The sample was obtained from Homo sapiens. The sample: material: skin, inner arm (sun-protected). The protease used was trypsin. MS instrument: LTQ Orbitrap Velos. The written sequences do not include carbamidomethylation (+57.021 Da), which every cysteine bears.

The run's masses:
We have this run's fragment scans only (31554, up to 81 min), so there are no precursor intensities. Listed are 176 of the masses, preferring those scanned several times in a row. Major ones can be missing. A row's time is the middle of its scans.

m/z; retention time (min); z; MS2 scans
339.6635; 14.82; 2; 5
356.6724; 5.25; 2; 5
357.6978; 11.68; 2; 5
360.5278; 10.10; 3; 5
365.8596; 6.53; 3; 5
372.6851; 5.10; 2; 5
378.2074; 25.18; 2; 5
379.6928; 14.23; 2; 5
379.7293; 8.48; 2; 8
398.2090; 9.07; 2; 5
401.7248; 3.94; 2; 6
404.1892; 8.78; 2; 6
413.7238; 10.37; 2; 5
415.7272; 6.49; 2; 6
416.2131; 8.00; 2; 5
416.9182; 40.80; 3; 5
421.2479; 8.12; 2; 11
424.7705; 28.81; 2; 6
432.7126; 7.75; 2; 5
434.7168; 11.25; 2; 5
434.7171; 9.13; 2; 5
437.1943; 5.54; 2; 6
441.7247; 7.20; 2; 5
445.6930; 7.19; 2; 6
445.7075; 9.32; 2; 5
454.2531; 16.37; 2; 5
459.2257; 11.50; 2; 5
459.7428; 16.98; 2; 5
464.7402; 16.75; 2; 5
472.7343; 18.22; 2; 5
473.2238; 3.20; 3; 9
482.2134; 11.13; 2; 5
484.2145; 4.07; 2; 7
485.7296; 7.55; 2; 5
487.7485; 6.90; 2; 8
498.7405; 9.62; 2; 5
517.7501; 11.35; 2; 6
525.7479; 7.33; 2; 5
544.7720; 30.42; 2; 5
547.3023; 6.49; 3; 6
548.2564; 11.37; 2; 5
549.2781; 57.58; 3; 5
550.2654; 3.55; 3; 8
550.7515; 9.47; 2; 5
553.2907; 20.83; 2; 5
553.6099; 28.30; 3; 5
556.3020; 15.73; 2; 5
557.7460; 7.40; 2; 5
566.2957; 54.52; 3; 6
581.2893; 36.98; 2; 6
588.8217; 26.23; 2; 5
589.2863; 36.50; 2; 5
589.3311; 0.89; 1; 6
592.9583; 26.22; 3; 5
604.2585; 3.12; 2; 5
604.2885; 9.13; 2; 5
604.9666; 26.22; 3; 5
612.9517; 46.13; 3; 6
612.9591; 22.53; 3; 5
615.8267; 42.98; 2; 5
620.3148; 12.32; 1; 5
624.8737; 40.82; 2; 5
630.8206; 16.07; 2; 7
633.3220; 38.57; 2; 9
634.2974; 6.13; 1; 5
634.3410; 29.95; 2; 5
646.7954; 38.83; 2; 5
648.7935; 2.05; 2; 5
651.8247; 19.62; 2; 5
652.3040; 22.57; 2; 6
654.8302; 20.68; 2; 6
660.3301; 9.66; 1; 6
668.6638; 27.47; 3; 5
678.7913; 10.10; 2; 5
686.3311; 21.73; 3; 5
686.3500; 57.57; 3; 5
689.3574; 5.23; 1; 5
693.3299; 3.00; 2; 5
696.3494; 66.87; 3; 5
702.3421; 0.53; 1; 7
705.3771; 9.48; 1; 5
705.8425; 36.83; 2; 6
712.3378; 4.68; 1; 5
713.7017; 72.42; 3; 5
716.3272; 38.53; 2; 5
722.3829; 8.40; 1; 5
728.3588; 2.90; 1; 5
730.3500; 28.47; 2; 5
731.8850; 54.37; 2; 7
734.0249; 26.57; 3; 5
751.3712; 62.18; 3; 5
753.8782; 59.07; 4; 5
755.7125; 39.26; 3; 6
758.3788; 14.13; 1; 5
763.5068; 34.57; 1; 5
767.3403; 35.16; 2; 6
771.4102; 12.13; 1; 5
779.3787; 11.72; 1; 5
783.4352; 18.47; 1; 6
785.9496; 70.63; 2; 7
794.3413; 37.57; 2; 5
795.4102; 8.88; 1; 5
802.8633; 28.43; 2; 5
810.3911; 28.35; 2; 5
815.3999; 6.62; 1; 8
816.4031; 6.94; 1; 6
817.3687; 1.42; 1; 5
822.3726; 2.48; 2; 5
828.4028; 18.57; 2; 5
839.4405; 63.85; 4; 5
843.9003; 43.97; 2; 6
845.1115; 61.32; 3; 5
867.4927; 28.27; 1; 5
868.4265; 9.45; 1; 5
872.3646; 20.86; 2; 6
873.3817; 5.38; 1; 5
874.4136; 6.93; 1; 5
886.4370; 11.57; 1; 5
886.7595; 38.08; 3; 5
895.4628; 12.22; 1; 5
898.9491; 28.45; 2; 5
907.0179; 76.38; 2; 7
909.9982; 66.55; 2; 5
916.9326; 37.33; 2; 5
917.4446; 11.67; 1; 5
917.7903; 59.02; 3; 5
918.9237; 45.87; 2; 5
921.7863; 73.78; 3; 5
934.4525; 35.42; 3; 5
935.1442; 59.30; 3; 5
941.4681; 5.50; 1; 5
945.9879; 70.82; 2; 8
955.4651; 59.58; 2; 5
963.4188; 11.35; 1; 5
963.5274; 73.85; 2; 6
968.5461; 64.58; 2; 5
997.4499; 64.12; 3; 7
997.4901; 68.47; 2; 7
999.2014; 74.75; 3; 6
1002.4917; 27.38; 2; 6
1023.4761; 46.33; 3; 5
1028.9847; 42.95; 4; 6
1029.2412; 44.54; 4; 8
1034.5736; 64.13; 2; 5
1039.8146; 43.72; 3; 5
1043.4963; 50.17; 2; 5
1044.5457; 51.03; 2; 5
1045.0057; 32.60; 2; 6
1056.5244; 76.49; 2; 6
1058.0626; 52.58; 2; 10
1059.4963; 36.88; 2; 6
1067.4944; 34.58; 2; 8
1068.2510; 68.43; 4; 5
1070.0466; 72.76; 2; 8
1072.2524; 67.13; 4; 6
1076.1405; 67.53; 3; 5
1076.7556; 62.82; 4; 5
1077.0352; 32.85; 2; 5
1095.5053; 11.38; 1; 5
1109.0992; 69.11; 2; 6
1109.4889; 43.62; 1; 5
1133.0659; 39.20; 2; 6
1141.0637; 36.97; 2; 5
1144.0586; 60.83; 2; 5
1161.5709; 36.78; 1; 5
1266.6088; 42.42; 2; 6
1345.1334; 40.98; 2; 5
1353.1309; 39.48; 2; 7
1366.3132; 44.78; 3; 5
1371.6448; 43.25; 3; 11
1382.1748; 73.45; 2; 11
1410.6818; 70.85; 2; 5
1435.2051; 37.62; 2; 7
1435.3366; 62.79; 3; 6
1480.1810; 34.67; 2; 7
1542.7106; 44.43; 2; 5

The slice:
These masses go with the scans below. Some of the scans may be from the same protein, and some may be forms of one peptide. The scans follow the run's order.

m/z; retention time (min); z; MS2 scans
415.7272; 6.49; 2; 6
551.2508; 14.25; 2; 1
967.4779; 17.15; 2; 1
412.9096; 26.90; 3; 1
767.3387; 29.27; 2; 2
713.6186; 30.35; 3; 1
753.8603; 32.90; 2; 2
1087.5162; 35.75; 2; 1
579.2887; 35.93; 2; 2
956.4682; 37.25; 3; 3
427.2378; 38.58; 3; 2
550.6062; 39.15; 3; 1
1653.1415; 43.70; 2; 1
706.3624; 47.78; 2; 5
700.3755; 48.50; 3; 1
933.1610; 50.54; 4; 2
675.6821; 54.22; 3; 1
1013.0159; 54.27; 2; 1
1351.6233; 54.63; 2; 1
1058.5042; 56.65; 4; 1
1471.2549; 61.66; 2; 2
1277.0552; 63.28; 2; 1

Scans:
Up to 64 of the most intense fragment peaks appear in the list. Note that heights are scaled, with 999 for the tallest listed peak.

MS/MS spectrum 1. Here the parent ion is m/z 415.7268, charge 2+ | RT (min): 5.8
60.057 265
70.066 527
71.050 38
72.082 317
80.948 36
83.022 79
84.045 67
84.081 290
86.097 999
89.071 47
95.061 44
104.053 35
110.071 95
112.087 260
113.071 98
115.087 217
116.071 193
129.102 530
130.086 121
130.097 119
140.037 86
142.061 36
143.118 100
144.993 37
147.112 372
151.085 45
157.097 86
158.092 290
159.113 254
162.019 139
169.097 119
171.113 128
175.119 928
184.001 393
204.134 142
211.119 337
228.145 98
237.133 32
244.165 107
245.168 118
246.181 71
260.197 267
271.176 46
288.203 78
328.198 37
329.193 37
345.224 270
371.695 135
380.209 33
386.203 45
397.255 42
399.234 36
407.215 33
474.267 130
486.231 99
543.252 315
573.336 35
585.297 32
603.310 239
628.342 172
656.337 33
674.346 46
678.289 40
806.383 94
Ranking: {"AREEGIR": "good"}
Assigned peaks: 84.045: E-H2O immonium, 86.097: L/I immonium, 112.087: R-NH3 immonium, 158.092: y1-NH3+, 175.119: y1+, 211.119: b2-NH3+, 228.145: b2+, 271.176: y2-NH3+, 288.203: y2+, 328.198: y3-NH3+, 329.193: a3+, 345.224: y3+, 371.695: y6-NH3++, 380.209: y6++, 407.215: prec-NH3++, 474.267: y4+, 486.231: b4+, 543.252: b5+, 585.297: y5-H2O+, 603.310: y5+, 628.342: a6+, 656.337: b6+

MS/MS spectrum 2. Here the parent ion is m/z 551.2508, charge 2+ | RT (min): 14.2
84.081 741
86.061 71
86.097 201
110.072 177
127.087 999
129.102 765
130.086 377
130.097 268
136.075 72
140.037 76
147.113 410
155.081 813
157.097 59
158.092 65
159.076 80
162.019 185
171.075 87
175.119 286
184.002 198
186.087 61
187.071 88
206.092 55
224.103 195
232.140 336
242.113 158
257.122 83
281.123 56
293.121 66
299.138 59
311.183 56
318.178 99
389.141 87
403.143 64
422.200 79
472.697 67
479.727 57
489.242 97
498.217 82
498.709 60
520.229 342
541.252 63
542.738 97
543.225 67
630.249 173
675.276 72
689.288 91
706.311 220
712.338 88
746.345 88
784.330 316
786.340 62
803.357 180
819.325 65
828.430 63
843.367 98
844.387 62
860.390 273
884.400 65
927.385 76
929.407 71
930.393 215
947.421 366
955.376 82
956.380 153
Ranking: {"GPSGPPGPDGNK plus a sodium ion in place of a proton (+21.982 Da), site not determined": "good"}
Protein: Collagen alpha-2(I) chain (COL1A2, P08123)
Assigned peaks: 84.081: K-NH3 immonium, 127.087: a2+, 129.102: y1-H2O+, 130.086: y1-NH3+, 147.113: y1+, 155.081: b2+, 224.103: b3-H2O+, 242.113: b3+, 281.123: b4-H2O+, 299.138: b4+, 318.178: y3+, 389.141: int. PGPD[Cation:Na], 542.738: prec-NH3++, 689.288: y7-NH3+, 706.311: y7+, 784.330: b9+, 786.340: y8-NH3+, 803.357: y8+, 843.367: y9-NH3+, 860.390: y9+, 929.407: y10-H2O+, 930.393: y10-NH3+, 947.421: y10+, 955.376: b11+

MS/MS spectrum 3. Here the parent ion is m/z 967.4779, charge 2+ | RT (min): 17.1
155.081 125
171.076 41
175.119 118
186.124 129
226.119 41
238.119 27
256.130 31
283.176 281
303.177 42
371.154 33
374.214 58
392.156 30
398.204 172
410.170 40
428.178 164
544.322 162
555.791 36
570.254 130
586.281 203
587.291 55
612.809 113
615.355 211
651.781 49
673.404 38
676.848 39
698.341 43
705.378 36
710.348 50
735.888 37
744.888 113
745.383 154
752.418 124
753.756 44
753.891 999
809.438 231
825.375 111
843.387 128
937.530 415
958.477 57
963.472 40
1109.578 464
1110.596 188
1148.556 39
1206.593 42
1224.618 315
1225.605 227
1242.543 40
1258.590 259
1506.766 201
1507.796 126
Ranking: {"GPTGDPGKN[Deamidated]GDKGHAGLAGAR": "firm"}
Protein: Collagen alpha-2(I) chain (COL1A2, P08123)
Assigned peaks: 155.081: b2+, 175.119: y1+, 186.124: int. GK, 238.119: b3-H2O+, 256.130: b3+, 283.176: int. PGK, 303.177: y3+, 371.154: int. PTGD, 374.214: y4+, 398.204: int. DPGK, 410.170: b5-H2O+, 428.178: b5+, 544.322: y6+, 570.254: int. PGKN[Deamidated]GD, 612.809: y13++, 615.355: y7+, 651.781: b14-NH3++, 676.848: y14++, 705.378: y15++, 710.348: b8+, 744.888: y16-H2O++, 745.383: y16-NH3++, 752.418: y8+, 753.891: y16++, 809.438: y9+, 825.375: b9+, 937.530: y10+, 958.477: prec-H2O++, 1109.578: y12+, 1206.593: y13-H2O+, 1224.618: y13+, 1506.766: y16+

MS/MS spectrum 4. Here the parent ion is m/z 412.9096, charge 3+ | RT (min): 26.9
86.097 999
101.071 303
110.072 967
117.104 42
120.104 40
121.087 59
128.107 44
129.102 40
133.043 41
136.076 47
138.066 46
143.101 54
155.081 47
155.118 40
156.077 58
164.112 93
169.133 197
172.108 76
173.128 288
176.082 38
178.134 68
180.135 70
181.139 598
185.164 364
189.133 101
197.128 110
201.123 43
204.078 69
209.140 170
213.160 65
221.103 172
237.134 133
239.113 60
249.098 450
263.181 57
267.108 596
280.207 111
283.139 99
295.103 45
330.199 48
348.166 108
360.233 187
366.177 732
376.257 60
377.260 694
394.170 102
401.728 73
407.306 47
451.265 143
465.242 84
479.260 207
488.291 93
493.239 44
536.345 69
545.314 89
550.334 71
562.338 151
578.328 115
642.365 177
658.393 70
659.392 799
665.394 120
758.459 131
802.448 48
Ranking: {"LVEHVPGQPVR[Label:13C(6)]": "firm"}
Protein: Laminin subunit alpha-2 (LAMA2, P24043)
Assigned peaks: 86.097: L/I immonium, 101.071: Q immonium, 110.072: H immonium, 155.081: int. PG, 164.112: y1-NH3+, 169.133: int. VP-CO, 181.139: y1+, 185.164: a2+, 189.133: y3++, 197.128: int. VP, 209.140: int. HV-CO, 213.160: b2+, 237.134: int. HV, 239.113: int. EH-CO, 249.098: int. EH-H2O, 263.181: y2-NH3+, 267.108: int. EH, 280.207: y2+, 283.139: int. PGQ, 330.199: y6++, 348.166: int. VEH-H2O, 360.233: y3-NH3+, 366.177: int. VEH, 377.260: y3+, 451.265: a4+, 465.242: int. VEHV, 479.260: b4+, 488.291: y4-NH3+, 545.314: y5-NH3+, 550.334: a5+, 562.338: y5+, 578.328: b5+, 642.365: y6-NH3+, 659.392: y6+, 758.459: y7+

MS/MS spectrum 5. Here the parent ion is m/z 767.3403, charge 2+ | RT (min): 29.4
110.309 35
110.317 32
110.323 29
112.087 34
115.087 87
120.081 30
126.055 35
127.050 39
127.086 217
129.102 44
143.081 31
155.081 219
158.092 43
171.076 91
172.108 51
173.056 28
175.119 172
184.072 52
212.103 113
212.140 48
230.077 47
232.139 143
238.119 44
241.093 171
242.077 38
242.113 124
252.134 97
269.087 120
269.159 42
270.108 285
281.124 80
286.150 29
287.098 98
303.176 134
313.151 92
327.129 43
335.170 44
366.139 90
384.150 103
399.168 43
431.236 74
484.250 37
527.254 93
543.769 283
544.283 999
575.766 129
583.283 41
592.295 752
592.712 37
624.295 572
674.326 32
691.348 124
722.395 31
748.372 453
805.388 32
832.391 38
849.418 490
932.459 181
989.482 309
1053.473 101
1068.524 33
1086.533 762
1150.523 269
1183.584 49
Ranking: {"GDGGPPGM[Oxidation]TGFP[Oxidation]GAAGR": "fair", "GDGGPP[Oxidation]GMTGFP[Oxidation]GAAGR": "speculative"}
Protein: Collagen alpha-2(I) chain (COL1A2, P08123)
Assigned peaks for the leading candidate: 112.087: R-NH3 immonium, 115.087: int. AA-CO, 120.081: F immonium, 127.086: int. GP-CO, 143.081: int. AA, 155.081: int. GP, 158.092: y1-NH3+, 171.076: int. P[Oxidation]G, 173.056: b2+, 175.119: y1+, 212.103: int. GGP, 230.077: b3+, 232.139: y2+, 242.113: int. P[Oxidation]GA, 252.134: int. GPP, 269.087: b4-H2O+, 286.150: y3-NH3+, 287.098: b4+, 303.176: y3+, 313.151: int. P[Oxidation]GAA, 327.129: int. DGGP, 366.139: b5-H2O+, 384.150: b5+, 399.168: int. PPGM[Oxidation], 431.236: y5+, 527.254: y6-NH3+, 543.769: y12-CH4SO++, 544.283: y6+, 575.766: y12++, 592.295: y13-CH4SO++, 624.295: y13++, 674.326: y7-NH3+, 691.348: y7+, 748.372: y8+, 832.391: y9-NH3+, 849.418: y9+, 932.459: y10-CH4SO+, 989.482: y11-CH4SO+, 1053.473: y11+, 1086.533: y12-CH4SO+, 1150.523: y12+, 1183.584: y13-CH4SO+

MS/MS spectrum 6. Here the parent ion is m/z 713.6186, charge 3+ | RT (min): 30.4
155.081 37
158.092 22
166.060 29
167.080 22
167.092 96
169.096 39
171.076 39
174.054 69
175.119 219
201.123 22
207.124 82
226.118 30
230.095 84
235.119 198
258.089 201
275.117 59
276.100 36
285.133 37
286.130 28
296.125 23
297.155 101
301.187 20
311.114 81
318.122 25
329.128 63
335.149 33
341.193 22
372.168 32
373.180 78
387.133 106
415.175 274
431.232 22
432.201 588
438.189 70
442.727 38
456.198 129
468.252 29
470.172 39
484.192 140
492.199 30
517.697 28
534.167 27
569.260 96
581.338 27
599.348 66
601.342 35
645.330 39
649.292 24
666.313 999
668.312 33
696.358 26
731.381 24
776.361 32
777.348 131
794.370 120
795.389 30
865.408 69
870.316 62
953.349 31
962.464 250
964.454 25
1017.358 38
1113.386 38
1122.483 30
Ranking: {"AW[Dioxidation]GHPCEM[Oxidation]CPAQPHPCR": "good"}
Protein: Fibrillin-1 (FBN1, P35555)
Assigned peaks: 158.092: y1-NH3+, 169.096: int. PA, 175.119: y1+, 207.124: int. HP-CO, 226.118: int. QP, 230.095: int. PC-CO, 235.119: int. HP, 258.089: int. PC, 276.100: int. W[Dioxidation]G, 285.133: y4++, 297.155: int. PAQ, 318.122: y2-NH3+, 329.128: int. CPA, 335.149: y2+, 387.133: int. PCE, 415.175: y3-NH3+, 432.201: y3+, 456.198: a4+, 484.192: b4+, 492.199: int. PHPC, 534.167: int. PCEM[Oxidation], 569.260: y4+, 649.292: y5-NH3+, 666.313: y5+, 777.348: y6-NH3+, 794.370: y6+, 865.408: y7+, 870.316: b7+, 953.349: b8-CH4SO+, 962.464: y8+, 1017.358: b8+, 1113.386: b9-CH4SO+, 1122.483: y9+

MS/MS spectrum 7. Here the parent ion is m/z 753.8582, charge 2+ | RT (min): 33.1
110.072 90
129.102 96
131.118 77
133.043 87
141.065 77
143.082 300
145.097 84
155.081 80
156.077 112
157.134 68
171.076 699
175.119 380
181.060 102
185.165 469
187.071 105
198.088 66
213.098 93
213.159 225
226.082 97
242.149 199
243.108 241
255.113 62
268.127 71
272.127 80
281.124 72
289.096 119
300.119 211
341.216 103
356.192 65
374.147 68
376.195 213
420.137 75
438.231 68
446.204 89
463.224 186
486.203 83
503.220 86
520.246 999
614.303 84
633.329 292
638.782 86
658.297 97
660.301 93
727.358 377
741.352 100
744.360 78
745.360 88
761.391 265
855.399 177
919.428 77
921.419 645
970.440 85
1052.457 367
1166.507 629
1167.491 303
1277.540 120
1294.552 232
Ranking: {"VLQNMCQIGSSNR": "firm"}
Protein: Fibrillin-1 (FBN1, P35555)
Assigned peaks: 133.043: C(cam) immonium, 175.119: y1+, 185.165: a2+, 213.159: b2+, 242.149: int. LQ, 243.108: int. QN, 289.096: int. CQ, 341.216: b3+, 356.192: int. LQN, 374.147: int. QNM, 376.195: y3+, 420.137: int. MCQ, 438.231: b4-NH3+, 446.204: y4-NH3+, 463.224: y4+, 503.220: y5-NH3+, 520.246: y5+, 633.329: y6+, 638.782: y11-H2O++, 744.360: y7-NH3+, 761.391: y7+, 921.419: y8+, 970.440: b8-NH3+, 1052.457: y9+, 1166.507: y10+, 1277.540: y11-NH3+, 1294.552: y11+

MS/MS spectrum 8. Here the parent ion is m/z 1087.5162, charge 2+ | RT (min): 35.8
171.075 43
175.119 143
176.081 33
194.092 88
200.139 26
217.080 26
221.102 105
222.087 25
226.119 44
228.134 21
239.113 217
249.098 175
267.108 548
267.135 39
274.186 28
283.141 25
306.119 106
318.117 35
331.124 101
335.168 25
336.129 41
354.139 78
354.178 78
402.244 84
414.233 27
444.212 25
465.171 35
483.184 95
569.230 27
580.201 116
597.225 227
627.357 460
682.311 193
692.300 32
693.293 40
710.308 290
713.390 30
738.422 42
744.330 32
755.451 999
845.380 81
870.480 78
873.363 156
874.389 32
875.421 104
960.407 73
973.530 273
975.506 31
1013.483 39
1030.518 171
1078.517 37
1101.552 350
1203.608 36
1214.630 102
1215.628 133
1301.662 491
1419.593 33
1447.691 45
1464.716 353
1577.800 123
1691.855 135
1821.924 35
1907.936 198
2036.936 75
Ranking: {"HESENLYSIACDKPQQVR": "firm"}
Protein: Collagen alpha-2(VI) chain (COL6A2, P12110)
Assigned peaks: 175.119: y1+, 200.139: int. NL-CO, 217.080: int. ES, 226.119: int. PQ, 228.134: int. NL, 239.113: a2+, 249.098: b2-H2O+, 267.108: b2+, 274.186: y2+, 331.124: int. SEN, 336.129: b3-H2O+, 354.139: b3+, 354.178: int. PQQ, 402.244: y3+, 444.212: int. SENL, 465.171: b4-H2O+, 483.184: b4+, 569.230: a5+, 580.201: b5-NH3+, 597.225: b5+, 627.357: y5+, 682.311: a6+, 692.300: b6-H2O+, 693.293: b6-NH3+, 710.308: b6+, 738.422: y6-NH3+, 755.451: y6+, 845.380: a7+, 870.480: y7+, 873.363: b7+, 960.407: b8+, 1013.483: y8-NH3+, 1030.518: y8+, 1078.517: prec-H2O++, 1101.552: y9+, 1214.630: y10+, 1215.628: y10+ isotope, 1301.662: y11+, 1419.593: b12+, 1447.691: y12-NH3+, 1464.716: y12+, 1577.800: y13+, 1691.855: y14+, 1907.936: y16+, 2036.936: y17+

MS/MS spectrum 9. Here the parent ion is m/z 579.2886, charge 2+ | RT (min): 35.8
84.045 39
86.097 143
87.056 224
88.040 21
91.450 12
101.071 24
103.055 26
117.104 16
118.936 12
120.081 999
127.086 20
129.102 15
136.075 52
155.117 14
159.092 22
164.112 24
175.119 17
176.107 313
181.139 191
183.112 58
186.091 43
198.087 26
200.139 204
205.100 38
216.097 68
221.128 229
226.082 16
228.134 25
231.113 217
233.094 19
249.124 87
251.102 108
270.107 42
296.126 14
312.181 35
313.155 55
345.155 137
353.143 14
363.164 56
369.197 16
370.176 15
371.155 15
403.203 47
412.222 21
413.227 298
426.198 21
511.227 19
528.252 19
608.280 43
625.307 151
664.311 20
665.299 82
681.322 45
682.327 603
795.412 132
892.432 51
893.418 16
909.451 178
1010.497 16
Ranking: {"FTNIGPDTMR[Label:13C(6)]": "firm"}
Protein: Fibronectin (FN1, P02751)
Assigned peaks: 86.097: L/I immonium, 87.056: N immonium, 88.040: D immonium, 120.081: F immonium, 164.112: y1-NH3+, 181.139: y1+, 198.087: int. TN-H2O, 200.139: int. NI-CO, 205.100: int. TM-CO, 216.097: int. TN, 221.128: a2+, 228.134: int. NI, 231.113: b2-H2O+, 233.094: int. TM, 249.124: b2+, 270.107: int. GPD, 312.181: y2+, 313.155: y5++, 345.155: b3-H2O+, 363.164: b3+, 371.155: int. GPDT, 413.227: y3+, 511.227: y4-NH3+, 528.252: y4+, 608.280: y5-NH3+, 625.307: y5+, 664.311: y6-H2O+, 665.299: y6-NH3+, 682.327: y6+, 795.412: y7+, 892.432: y8-NH3+, 909.451: y8+, 1010.497: y9+

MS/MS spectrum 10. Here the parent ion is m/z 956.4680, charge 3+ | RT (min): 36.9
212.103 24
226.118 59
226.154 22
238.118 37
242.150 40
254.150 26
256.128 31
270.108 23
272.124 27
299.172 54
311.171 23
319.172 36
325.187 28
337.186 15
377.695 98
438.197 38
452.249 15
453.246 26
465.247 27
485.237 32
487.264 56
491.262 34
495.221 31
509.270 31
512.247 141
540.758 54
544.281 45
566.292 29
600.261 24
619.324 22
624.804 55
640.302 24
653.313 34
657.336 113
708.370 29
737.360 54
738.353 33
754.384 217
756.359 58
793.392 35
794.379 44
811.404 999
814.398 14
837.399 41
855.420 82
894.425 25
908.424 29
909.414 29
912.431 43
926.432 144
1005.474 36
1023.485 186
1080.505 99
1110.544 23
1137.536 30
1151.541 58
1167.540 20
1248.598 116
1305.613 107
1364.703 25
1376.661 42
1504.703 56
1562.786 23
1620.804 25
Ranking: none found

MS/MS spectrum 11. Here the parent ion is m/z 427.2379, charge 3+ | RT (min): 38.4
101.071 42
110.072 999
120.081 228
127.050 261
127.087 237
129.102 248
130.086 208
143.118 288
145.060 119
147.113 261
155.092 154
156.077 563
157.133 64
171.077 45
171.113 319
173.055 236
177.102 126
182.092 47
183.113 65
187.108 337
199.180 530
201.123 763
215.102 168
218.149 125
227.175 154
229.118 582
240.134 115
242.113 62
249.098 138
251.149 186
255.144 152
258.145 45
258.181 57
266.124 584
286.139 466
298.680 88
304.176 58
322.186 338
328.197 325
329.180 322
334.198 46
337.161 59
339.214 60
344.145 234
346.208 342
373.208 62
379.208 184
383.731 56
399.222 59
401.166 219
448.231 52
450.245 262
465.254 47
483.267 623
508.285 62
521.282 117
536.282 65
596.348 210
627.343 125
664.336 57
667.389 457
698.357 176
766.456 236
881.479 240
Ranking: {"LGDLDVALHQAK": "firm"}
Protein: Keratin, type II cytoskeletal 79 (KRT79, Q5XKE5) (or a close relative)
Assigned peaks: 101.071: Q immonium, 110.072: H immonium, 129.102: y1-H2O+, 130.086: y1-NH3+, 143.118: a2+, 145.060: int. GD-CO, 147.113: y1+, 171.113: b2+, 173.055: int. GD, 187.108: int. DV-CO, 201.123: y2-NH3+, 215.102: int. DV, 218.149: y2+, 229.118: int. DL, 251.149: int. LH, 258.145: a3+, 266.124: int. HQ, 286.139: b3+, 298.680: y5++, 322.186: int. ALH, 328.197: y3-H2O+, 329.180: y3-NH3+, 334.198: y6++, 337.161: int. HQA, 344.145: int. DLD, 346.208: y3+, 379.208: int. LHQ, 383.731: y7++, 399.222: b4+, 401.166: int. GDLD, 450.245: int. ALHQ, 465.254: y4-H2O+, 483.267: y4+, 596.348: y5+, 667.389: y6+, 766.456: y7+, 881.479: y8+

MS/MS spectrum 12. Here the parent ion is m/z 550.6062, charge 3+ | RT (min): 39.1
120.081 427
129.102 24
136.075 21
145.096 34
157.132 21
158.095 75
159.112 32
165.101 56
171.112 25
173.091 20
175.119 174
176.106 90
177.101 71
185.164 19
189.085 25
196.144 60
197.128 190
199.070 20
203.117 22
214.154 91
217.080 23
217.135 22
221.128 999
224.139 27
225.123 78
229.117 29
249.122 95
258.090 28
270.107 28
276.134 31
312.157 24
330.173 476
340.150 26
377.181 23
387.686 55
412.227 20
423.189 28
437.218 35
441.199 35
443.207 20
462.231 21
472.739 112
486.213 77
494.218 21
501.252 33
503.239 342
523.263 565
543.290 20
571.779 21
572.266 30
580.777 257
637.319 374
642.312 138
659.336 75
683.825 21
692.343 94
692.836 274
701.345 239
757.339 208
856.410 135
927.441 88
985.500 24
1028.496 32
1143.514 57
Ranking: {"TFQLDTAVDRPCAR": "firm"}
Protein: Laminin subunit alpha-5 (LAMA5, O15230)
Assigned peaks: 120.081: F immonium, 145.096: int. TA-CO, 158.095: y1-NH3+, 171.112: int. AV, 173.091: int. TA, 175.119: y1+, 189.085: int. DT-CO, 199.070: int. DT-H2O, 217.080: int. DT, 221.128: a2+, 229.117: int. LD, 249.122: b2+, 258.090: int. PC, 276.134: int. FQ, 330.173: y5++, 377.181: b3+, 387.686: y6++, 437.218: y7++, 472.739: y8++, 486.213: y4-NH3+, 503.239: y4+, 523.263: y9++, 572.266: y10-NH3++, 580.777: y10++, 637.319: y11++, 642.312: y5-NH3+, 659.336: y5+, 692.343: y12-H2O++, 692.836: y12-NH3++, 701.345: y12++, 757.339: y6-NH3+, 856.410: y7-NH3+, 927.441: y8-NH3+, 1028.496: y9-NH3+, 1143.514: y10-NH3+

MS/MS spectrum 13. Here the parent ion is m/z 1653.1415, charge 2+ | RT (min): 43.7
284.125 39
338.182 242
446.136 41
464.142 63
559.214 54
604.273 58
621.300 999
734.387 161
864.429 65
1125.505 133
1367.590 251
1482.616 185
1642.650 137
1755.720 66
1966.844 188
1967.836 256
Ranking: not identified

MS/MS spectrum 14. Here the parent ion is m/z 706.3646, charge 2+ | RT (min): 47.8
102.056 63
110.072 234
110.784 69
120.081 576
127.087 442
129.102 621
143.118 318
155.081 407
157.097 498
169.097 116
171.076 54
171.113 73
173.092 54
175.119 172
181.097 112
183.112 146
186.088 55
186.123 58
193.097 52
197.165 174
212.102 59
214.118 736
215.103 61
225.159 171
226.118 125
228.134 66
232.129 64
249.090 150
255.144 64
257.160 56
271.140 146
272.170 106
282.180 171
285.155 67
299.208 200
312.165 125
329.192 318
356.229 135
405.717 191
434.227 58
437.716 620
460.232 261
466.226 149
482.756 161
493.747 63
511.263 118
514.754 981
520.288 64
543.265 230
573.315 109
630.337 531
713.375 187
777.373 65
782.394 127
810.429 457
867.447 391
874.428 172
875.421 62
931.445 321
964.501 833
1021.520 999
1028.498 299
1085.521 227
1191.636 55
Ranking: {"GVGLGPGPM[Oxidation]GLMGPR": "firm"}
Protein: Collagen alpha-2(I) chain (COL1A2, P08123)
Assigned peaks: 127.087: int. GP-CO, 129.102: a2+, 143.118: int. GL-CO, 155.081: int. GP, 157.097: b2+, 171.113: int. GL, 175.119: y1+, 186.123: a3+, 212.102: int. GPG, 214.118: b3+, 228.134: int. GLG, 255.144: y2-NH3+, 272.170: y2+, 312.165: y3-NH3+, 329.192: y3+, 405.717: y8-CH4SO++, 434.227: y9-CH4SO++, 437.716: y8++, 460.232: y4+, 466.226: y9++, 482.756: y10-CH4SO++, 511.263: y11-CH4SO++, 514.754: y10++, 520.288: b7-H2O+, 543.265: y11++, 573.315: y5+, 630.337: y6+, 713.375: y7-CH4SO+, 777.373: y7+, 810.429: y8-CH4SO+, 867.447: y9-CH4SO+, 874.428: y8+, 931.445: y9+, 964.501: y10-CH4SO+, 1021.520: y11-CH4SO+, 1028.498: y10+, 1085.521: y11+

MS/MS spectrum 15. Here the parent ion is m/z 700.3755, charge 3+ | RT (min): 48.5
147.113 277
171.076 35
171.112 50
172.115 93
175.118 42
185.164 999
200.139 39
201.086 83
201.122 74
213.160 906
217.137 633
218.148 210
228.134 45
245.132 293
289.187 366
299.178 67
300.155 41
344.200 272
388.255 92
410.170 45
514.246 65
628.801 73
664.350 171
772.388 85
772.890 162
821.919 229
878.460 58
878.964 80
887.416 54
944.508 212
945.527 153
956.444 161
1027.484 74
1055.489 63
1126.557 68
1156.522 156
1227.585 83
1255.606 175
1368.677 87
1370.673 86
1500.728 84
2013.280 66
Ranking: {"VIMIVTDGRPQDSVAEVAAK": "good"}
Protein: Matrilin-2 (MATN2, O00339)
Assigned peaks: 147.113: y1+, 171.112: int. VA, 185.164: a2+, 200.139: y2-H2O+, 201.086: int. AE, 201.122: y2-NH3+, 213.160: b2+, 217.137: int. IM-CO, 218.148: y2+, 245.132: int. IM, 289.187: y3+, 300.155: int. VAE, 344.200: b3+, 388.255: y4+, 664.350: y13++, 772.388: y15++, 821.919: y16++, 878.460: y17++, 878.964: y17++ isotope

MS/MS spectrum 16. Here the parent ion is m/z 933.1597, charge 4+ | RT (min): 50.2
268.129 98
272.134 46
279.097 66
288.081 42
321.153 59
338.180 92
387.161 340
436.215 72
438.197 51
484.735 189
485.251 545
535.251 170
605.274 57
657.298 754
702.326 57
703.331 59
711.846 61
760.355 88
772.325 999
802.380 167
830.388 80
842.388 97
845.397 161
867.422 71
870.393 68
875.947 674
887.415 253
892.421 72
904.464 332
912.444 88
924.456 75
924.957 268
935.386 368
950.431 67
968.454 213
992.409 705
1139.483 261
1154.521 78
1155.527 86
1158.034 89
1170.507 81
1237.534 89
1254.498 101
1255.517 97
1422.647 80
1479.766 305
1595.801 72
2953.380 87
Ranking: {"GPQGHQGPAGPP[Oxidation]GPPGP[Oxidation]P[Oxidation]GP[Oxidation]PGVSGGGYDFGYDGDFYR": "speculative", "GPQGHQGPAGP[Oxidation]PGPPGPP[Oxidation]GP[Oxidation]P[Oxidation]GVSGGGYDFGYDGDFYR": "speculative", "GPQGHQGPAGP[Oxidation]PGPPGP[Oxidation]P[Oxidation]GPP[Oxidation]GVSGGGYDFGYDGDFYR": "speculative"}
Protein: Collagen alpha-2(I) chain (COL1A2, P08123), if the peptide is right
Assigned peaks for the leading candidate: 268.129: int. GPP[Oxidation], 279.097: int. YD, 288.081: int. DGD, 321.153: y2-NH3+, 338.180: y2+, 436.215: int. PAGPP[Oxidation], 438.197: int. PGP[Oxidation]P[Oxidation]G, 485.251: y3+, 535.251: int. P[Oxidation]GPPGP[Oxidation], 605.274: b6+, 657.298: y5+, 703.331: b16++, 772.325: y6+, 830.388: b9+, 870.393: b10-NH3+, 887.415: b10+, 892.421: b20-H2O++, 935.386: y7+, 992.409: y8+, 1139.483: y9+, 1154.521: b13+, 1155.527: b13+ isotope, 1254.498: y10+

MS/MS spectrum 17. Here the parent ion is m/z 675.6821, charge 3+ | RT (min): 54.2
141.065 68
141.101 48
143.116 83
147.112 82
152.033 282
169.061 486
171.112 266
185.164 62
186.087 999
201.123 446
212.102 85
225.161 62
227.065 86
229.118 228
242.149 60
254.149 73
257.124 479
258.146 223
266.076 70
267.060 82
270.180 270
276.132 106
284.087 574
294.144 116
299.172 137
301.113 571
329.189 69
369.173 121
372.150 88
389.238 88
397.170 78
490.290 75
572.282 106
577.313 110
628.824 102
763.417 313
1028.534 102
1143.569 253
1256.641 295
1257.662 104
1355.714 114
Ranking: {"GQDLGQAVLDAGHSVSTLEK": "firm"}
Protein: Laminin subunit alpha-5 (LAMA5, O15230)
Assigned peaks: 143.116: int. LG-CO, 147.112: y1+, 169.061: b2-NH3+, 171.112: int. LG, 186.087: b2+, 201.123: int. DL-CO, 229.118: int. DL, 257.124: int. GQA, 258.146: y2-H2O+, 284.087: b3-NH3+, 299.172: int. LGQ, 301.113: b3+, 389.238: y3+, 397.170: b4-NH3+, 490.290: y4+, 572.282: y11++, 577.313: y5+, 628.824: y12++, 763.417: y7+, 1028.534: y10+, 1143.569: y11+, 1256.641: y12+, 1355.714: y13+

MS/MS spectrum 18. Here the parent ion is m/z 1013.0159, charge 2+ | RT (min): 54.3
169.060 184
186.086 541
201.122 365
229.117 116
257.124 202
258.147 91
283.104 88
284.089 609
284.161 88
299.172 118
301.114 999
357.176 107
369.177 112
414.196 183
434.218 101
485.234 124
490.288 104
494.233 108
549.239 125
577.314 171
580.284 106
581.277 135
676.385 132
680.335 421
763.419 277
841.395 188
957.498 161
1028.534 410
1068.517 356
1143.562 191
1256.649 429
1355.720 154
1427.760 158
Same neutral mass as scan 17, in a different charge state and at about the same time. Recurring here: that scan's b3+, y4+, y5+, y7+, y10+, y11+, y12+ and y13+.
Ranking: {"GQDLGQAVLDAGHSVSTLEK": "firm"}
Protein: Laminin subunit alpha-5 (LAMA5, O15230)
Assigned peaks: 169.060: b2-NH3+, 186.086: b2+, 201.122: int. DL-CO, 229.117: int. DL, 257.124: int. GQA, 258.147: y2-H2O+, 283.104: b3-H2O+, 284.089: b3-NH3+, 299.172: int. LGQ, 301.114: b3+, 357.176: int. QDL, 414.196: b4+, 490.288: y4+, 577.314: y5+, 676.385: y6+, 763.419: y7+, 957.498: y9+, 1028.534: y10+, 1068.517: b11+, 1143.562: y11+, 1256.649: y12+, 1355.720: y13+

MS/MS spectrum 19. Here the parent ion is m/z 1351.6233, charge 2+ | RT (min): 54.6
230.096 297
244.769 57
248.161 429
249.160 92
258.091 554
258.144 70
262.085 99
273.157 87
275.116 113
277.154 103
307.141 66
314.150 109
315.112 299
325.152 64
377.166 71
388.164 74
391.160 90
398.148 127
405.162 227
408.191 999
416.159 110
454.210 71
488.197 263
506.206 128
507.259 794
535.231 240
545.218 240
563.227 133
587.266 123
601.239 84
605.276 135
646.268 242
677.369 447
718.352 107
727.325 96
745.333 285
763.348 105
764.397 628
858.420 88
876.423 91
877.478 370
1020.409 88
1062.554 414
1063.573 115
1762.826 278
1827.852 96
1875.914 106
Ranking: {"TGPCFTVISNQM[Oxidation]CQGQLSGIVCTK": "good"}
Protein: Fibrillin-1 (FBN1, P35555)
Assigned peaks: 230.096: int. PC-CO, 248.161: y2+, 258.091: int. PC, 258.144: int. LSG, 262.085: int. CT, 315.112: int. GPC, 388.164: a4+, 391.160: y3-NH3+, 398.148: b4-H2O+, 405.162: int. PCF, 408.191: y3+, 416.159: b4+, 506.206: int. PCFT, 507.259: y4+, 535.231: a5+, 545.218: b5-H2O+, 563.227: b5+, 605.276: int. PCFTV, 646.268: b6-H2O+, 677.369: y6+, 745.333: b7-H2O+, 763.348: b7+, 764.397: y7+, 858.420: b8-H2O+, 876.423: b8+, 877.478: y8+, 1062.554: y10+, 1762.826: y16-CH4SO+, 1875.914: y17-CH4SO+

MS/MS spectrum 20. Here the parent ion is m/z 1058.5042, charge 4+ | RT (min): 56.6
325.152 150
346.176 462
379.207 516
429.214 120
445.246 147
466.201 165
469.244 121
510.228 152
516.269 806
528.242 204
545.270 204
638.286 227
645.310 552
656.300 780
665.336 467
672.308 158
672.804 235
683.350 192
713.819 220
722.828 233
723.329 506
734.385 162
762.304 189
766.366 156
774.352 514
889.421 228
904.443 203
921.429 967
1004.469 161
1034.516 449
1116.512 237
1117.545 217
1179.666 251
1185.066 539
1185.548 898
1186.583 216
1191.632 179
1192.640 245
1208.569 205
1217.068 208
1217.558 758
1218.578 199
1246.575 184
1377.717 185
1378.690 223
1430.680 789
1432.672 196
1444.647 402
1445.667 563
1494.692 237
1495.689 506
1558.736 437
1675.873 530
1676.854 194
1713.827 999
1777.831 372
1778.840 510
Ranking: {"TPFVTHPGYDTGNGIQLPGTSGQQPSVGQQM[Oxidation]IFEEHGFR": "good"}
Protein: Fibronectin (FN1, P02751)
Assigned peaks: 346.176: b3+, 379.207: y3+, 445.246: b4+, 469.244: int. PSVGQ, 516.269: y4+, 528.242: int. PGTSGQ, 645.310: y5+, 665.336: b6-H2O+, 683.350: b6+, 713.819: b14-H2O++, 722.828: b14++, 774.352: y6+, 889.421: y15++, 921.429: y7+, 1034.516: y8+, 1117.545: y9-CH4SO+, 1185.066: y22-CH4SO++, 1217.068: y22++, 1218.578: b24-H2O++, 1430.680: y12-CH4SO+, 1444.647: b14+, 1494.692: y12+, 1558.736: y29++, 1713.827: y15-CH4SO+, 1777.831: y15+, 1778.840: y15+ isotope

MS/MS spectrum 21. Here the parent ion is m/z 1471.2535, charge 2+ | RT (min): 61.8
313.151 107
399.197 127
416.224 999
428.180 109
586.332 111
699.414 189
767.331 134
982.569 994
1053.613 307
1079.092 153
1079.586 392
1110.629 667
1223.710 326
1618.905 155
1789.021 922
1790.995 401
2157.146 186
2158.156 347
Ranking: {"GPSGEAGTAGPP[Oxidation]GTP[Oxidation]GPQGLLGAP[Oxidation]GILGLPGSR": "speculative"}
Protein: Collagen alpha-2(I) chain (COL1A2, P08123), if the peptide is right
Assigned peaks: 399.197: y4-NH3+, 416.224: y4+, 428.180: b5+, 586.332: y6+, 699.414: y7+, 767.331: b10-H2O+, 982.569: y10+, 1053.613: y11+, 1079.092: y23++, 1110.629: y12+, 1223.710: y13+, 1618.905: y17+, 1789.021: y19+, 2157.146: y23+, 2158.156: y23+ isotope

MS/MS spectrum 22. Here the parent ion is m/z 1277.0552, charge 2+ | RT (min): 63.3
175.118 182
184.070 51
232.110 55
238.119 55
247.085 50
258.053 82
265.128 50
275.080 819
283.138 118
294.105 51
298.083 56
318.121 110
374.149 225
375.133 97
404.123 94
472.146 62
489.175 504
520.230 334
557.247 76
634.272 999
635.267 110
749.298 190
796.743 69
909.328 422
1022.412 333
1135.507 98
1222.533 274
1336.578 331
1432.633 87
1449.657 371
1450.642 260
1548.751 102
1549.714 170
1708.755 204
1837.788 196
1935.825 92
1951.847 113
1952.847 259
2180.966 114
Ranking: {"NCVDINECVLNSLLCDNGQCR": "firm"}
Protein: Fibrillin-1 (FBN1, P35555)
Assigned peaks: 175.118: y1+, 247.085: a2+, 258.053: b2-NH3+, 275.080: b2+, 318.121: y2-NH3+, 374.149: b3+, 375.133: int. CVD, 404.123: int. NEC, 472.146: b4-NH3+, 489.175: b4+, 520.230: y4+, 634.272: y5+, 749.298: y6+, 909.328: y7+, 1022.412: y8+, 1135.507: y9+, 1222.533: y10+, 1336.578: y11+, 1432.633: y12-NH3+, 1449.657: y12+, 1708.755: y14+, 1837.788: y15+, 1951.847: y16+, 1952.847: y16+ isotope

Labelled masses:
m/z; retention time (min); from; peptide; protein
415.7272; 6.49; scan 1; AREEGIR; -
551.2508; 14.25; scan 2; GPSGPPGPDGNK with a sodium ion in place of a proton (+21.982 Da); the site is not settled; COL1A2
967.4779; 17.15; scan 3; GPTGDPGKN[Deamidated]GDKGHAGLAGAR; COL1A2
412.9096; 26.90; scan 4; LVEHVPGQPVR[Label:13C(6)]; LAMA2
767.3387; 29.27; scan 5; GDGGPPGM[Oxidation]TGFP[Oxidation]GAAGR (site uncertain); COL1A2
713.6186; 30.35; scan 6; AW[Dioxidation]GHPCEM[Oxidation]CPAQPHPCR; FBN1
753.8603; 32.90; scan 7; VLQNMCQIGSSNR; FBN1
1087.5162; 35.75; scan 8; HESENLYSIACDKPQQVR; COL6A2
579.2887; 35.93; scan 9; FTNIGPDTMR[Label:13C(6)]; FN1
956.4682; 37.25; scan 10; unknown; -
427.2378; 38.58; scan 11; LGDLDVALHQAK; KRT79 (or a close relative)
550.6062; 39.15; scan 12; TFQLDTAVDRPCAR; LAMA5
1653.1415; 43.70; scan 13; unknown; -
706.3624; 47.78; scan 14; GVGLGPGPM[Oxidation]GLMGPR; COL1A2
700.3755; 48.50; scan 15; VIMIVTDGRPQDSVAEVAAK; MATN2
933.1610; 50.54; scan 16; GPQGHQGPAGPP[Oxidation]GPPGP[Oxidation]P[Oxidation]GP[Oxidation]PGVSGGGYDFGYDGDFYR (only a guess); COL1A2, if the peptide is right
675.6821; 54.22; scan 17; GQDLGQAVLDAGHSVSTLEK; LAMA5
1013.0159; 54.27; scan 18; GQDLGQAVLDAGHSVSTLEK; LAMA5
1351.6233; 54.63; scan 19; TGPCFTVISNQM[Oxidation]CQGQLSGIVCTK; FBN1
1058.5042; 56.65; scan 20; TPFVTHPGYDTGNGIQLPGTSGQQPSVGQQM[Oxidation]IFEEHGFR; FN1
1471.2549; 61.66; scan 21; GPSGEAGTAGPP[Oxidation]GTP[Oxidation]GPQGLLGAP[Oxidation]GILGLPGSR (only a guess); COL1A2, if the peptide is right
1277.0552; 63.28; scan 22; NCVDINECVLNSLLCDNGQCR; FBN1

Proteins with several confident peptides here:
- Scans 2, 3, 5 and 14: 4 peptides of Collagen alpha-2(I) chain (COL1A2, P08123). These scans cover residues 85-99, 499-519, 610-621 and 778-794 of its 1366 residues. Scans 16 and 21 may belong here too.
- Scans 6, 7, 19 and 22: 4 peptides of Fibrillin-1 (FBN1, P35555). These scans cover residues 183-206, 216-232, 762-782 and 2343-2355 of its 2871 residues.
- Scans 9 and 20: 2 peptides of Fibronectin (FN1, P02751). These scans cover residues 1366-1375 and 2111-2149 of its 2477 residues.
- Scans 12, 17 and 18: 2 peptides of Laminin subunit alpha-5 (LAMA5, O15230). These scans cover residues 2669-2688 and 2918-2931 of its 3695 residues.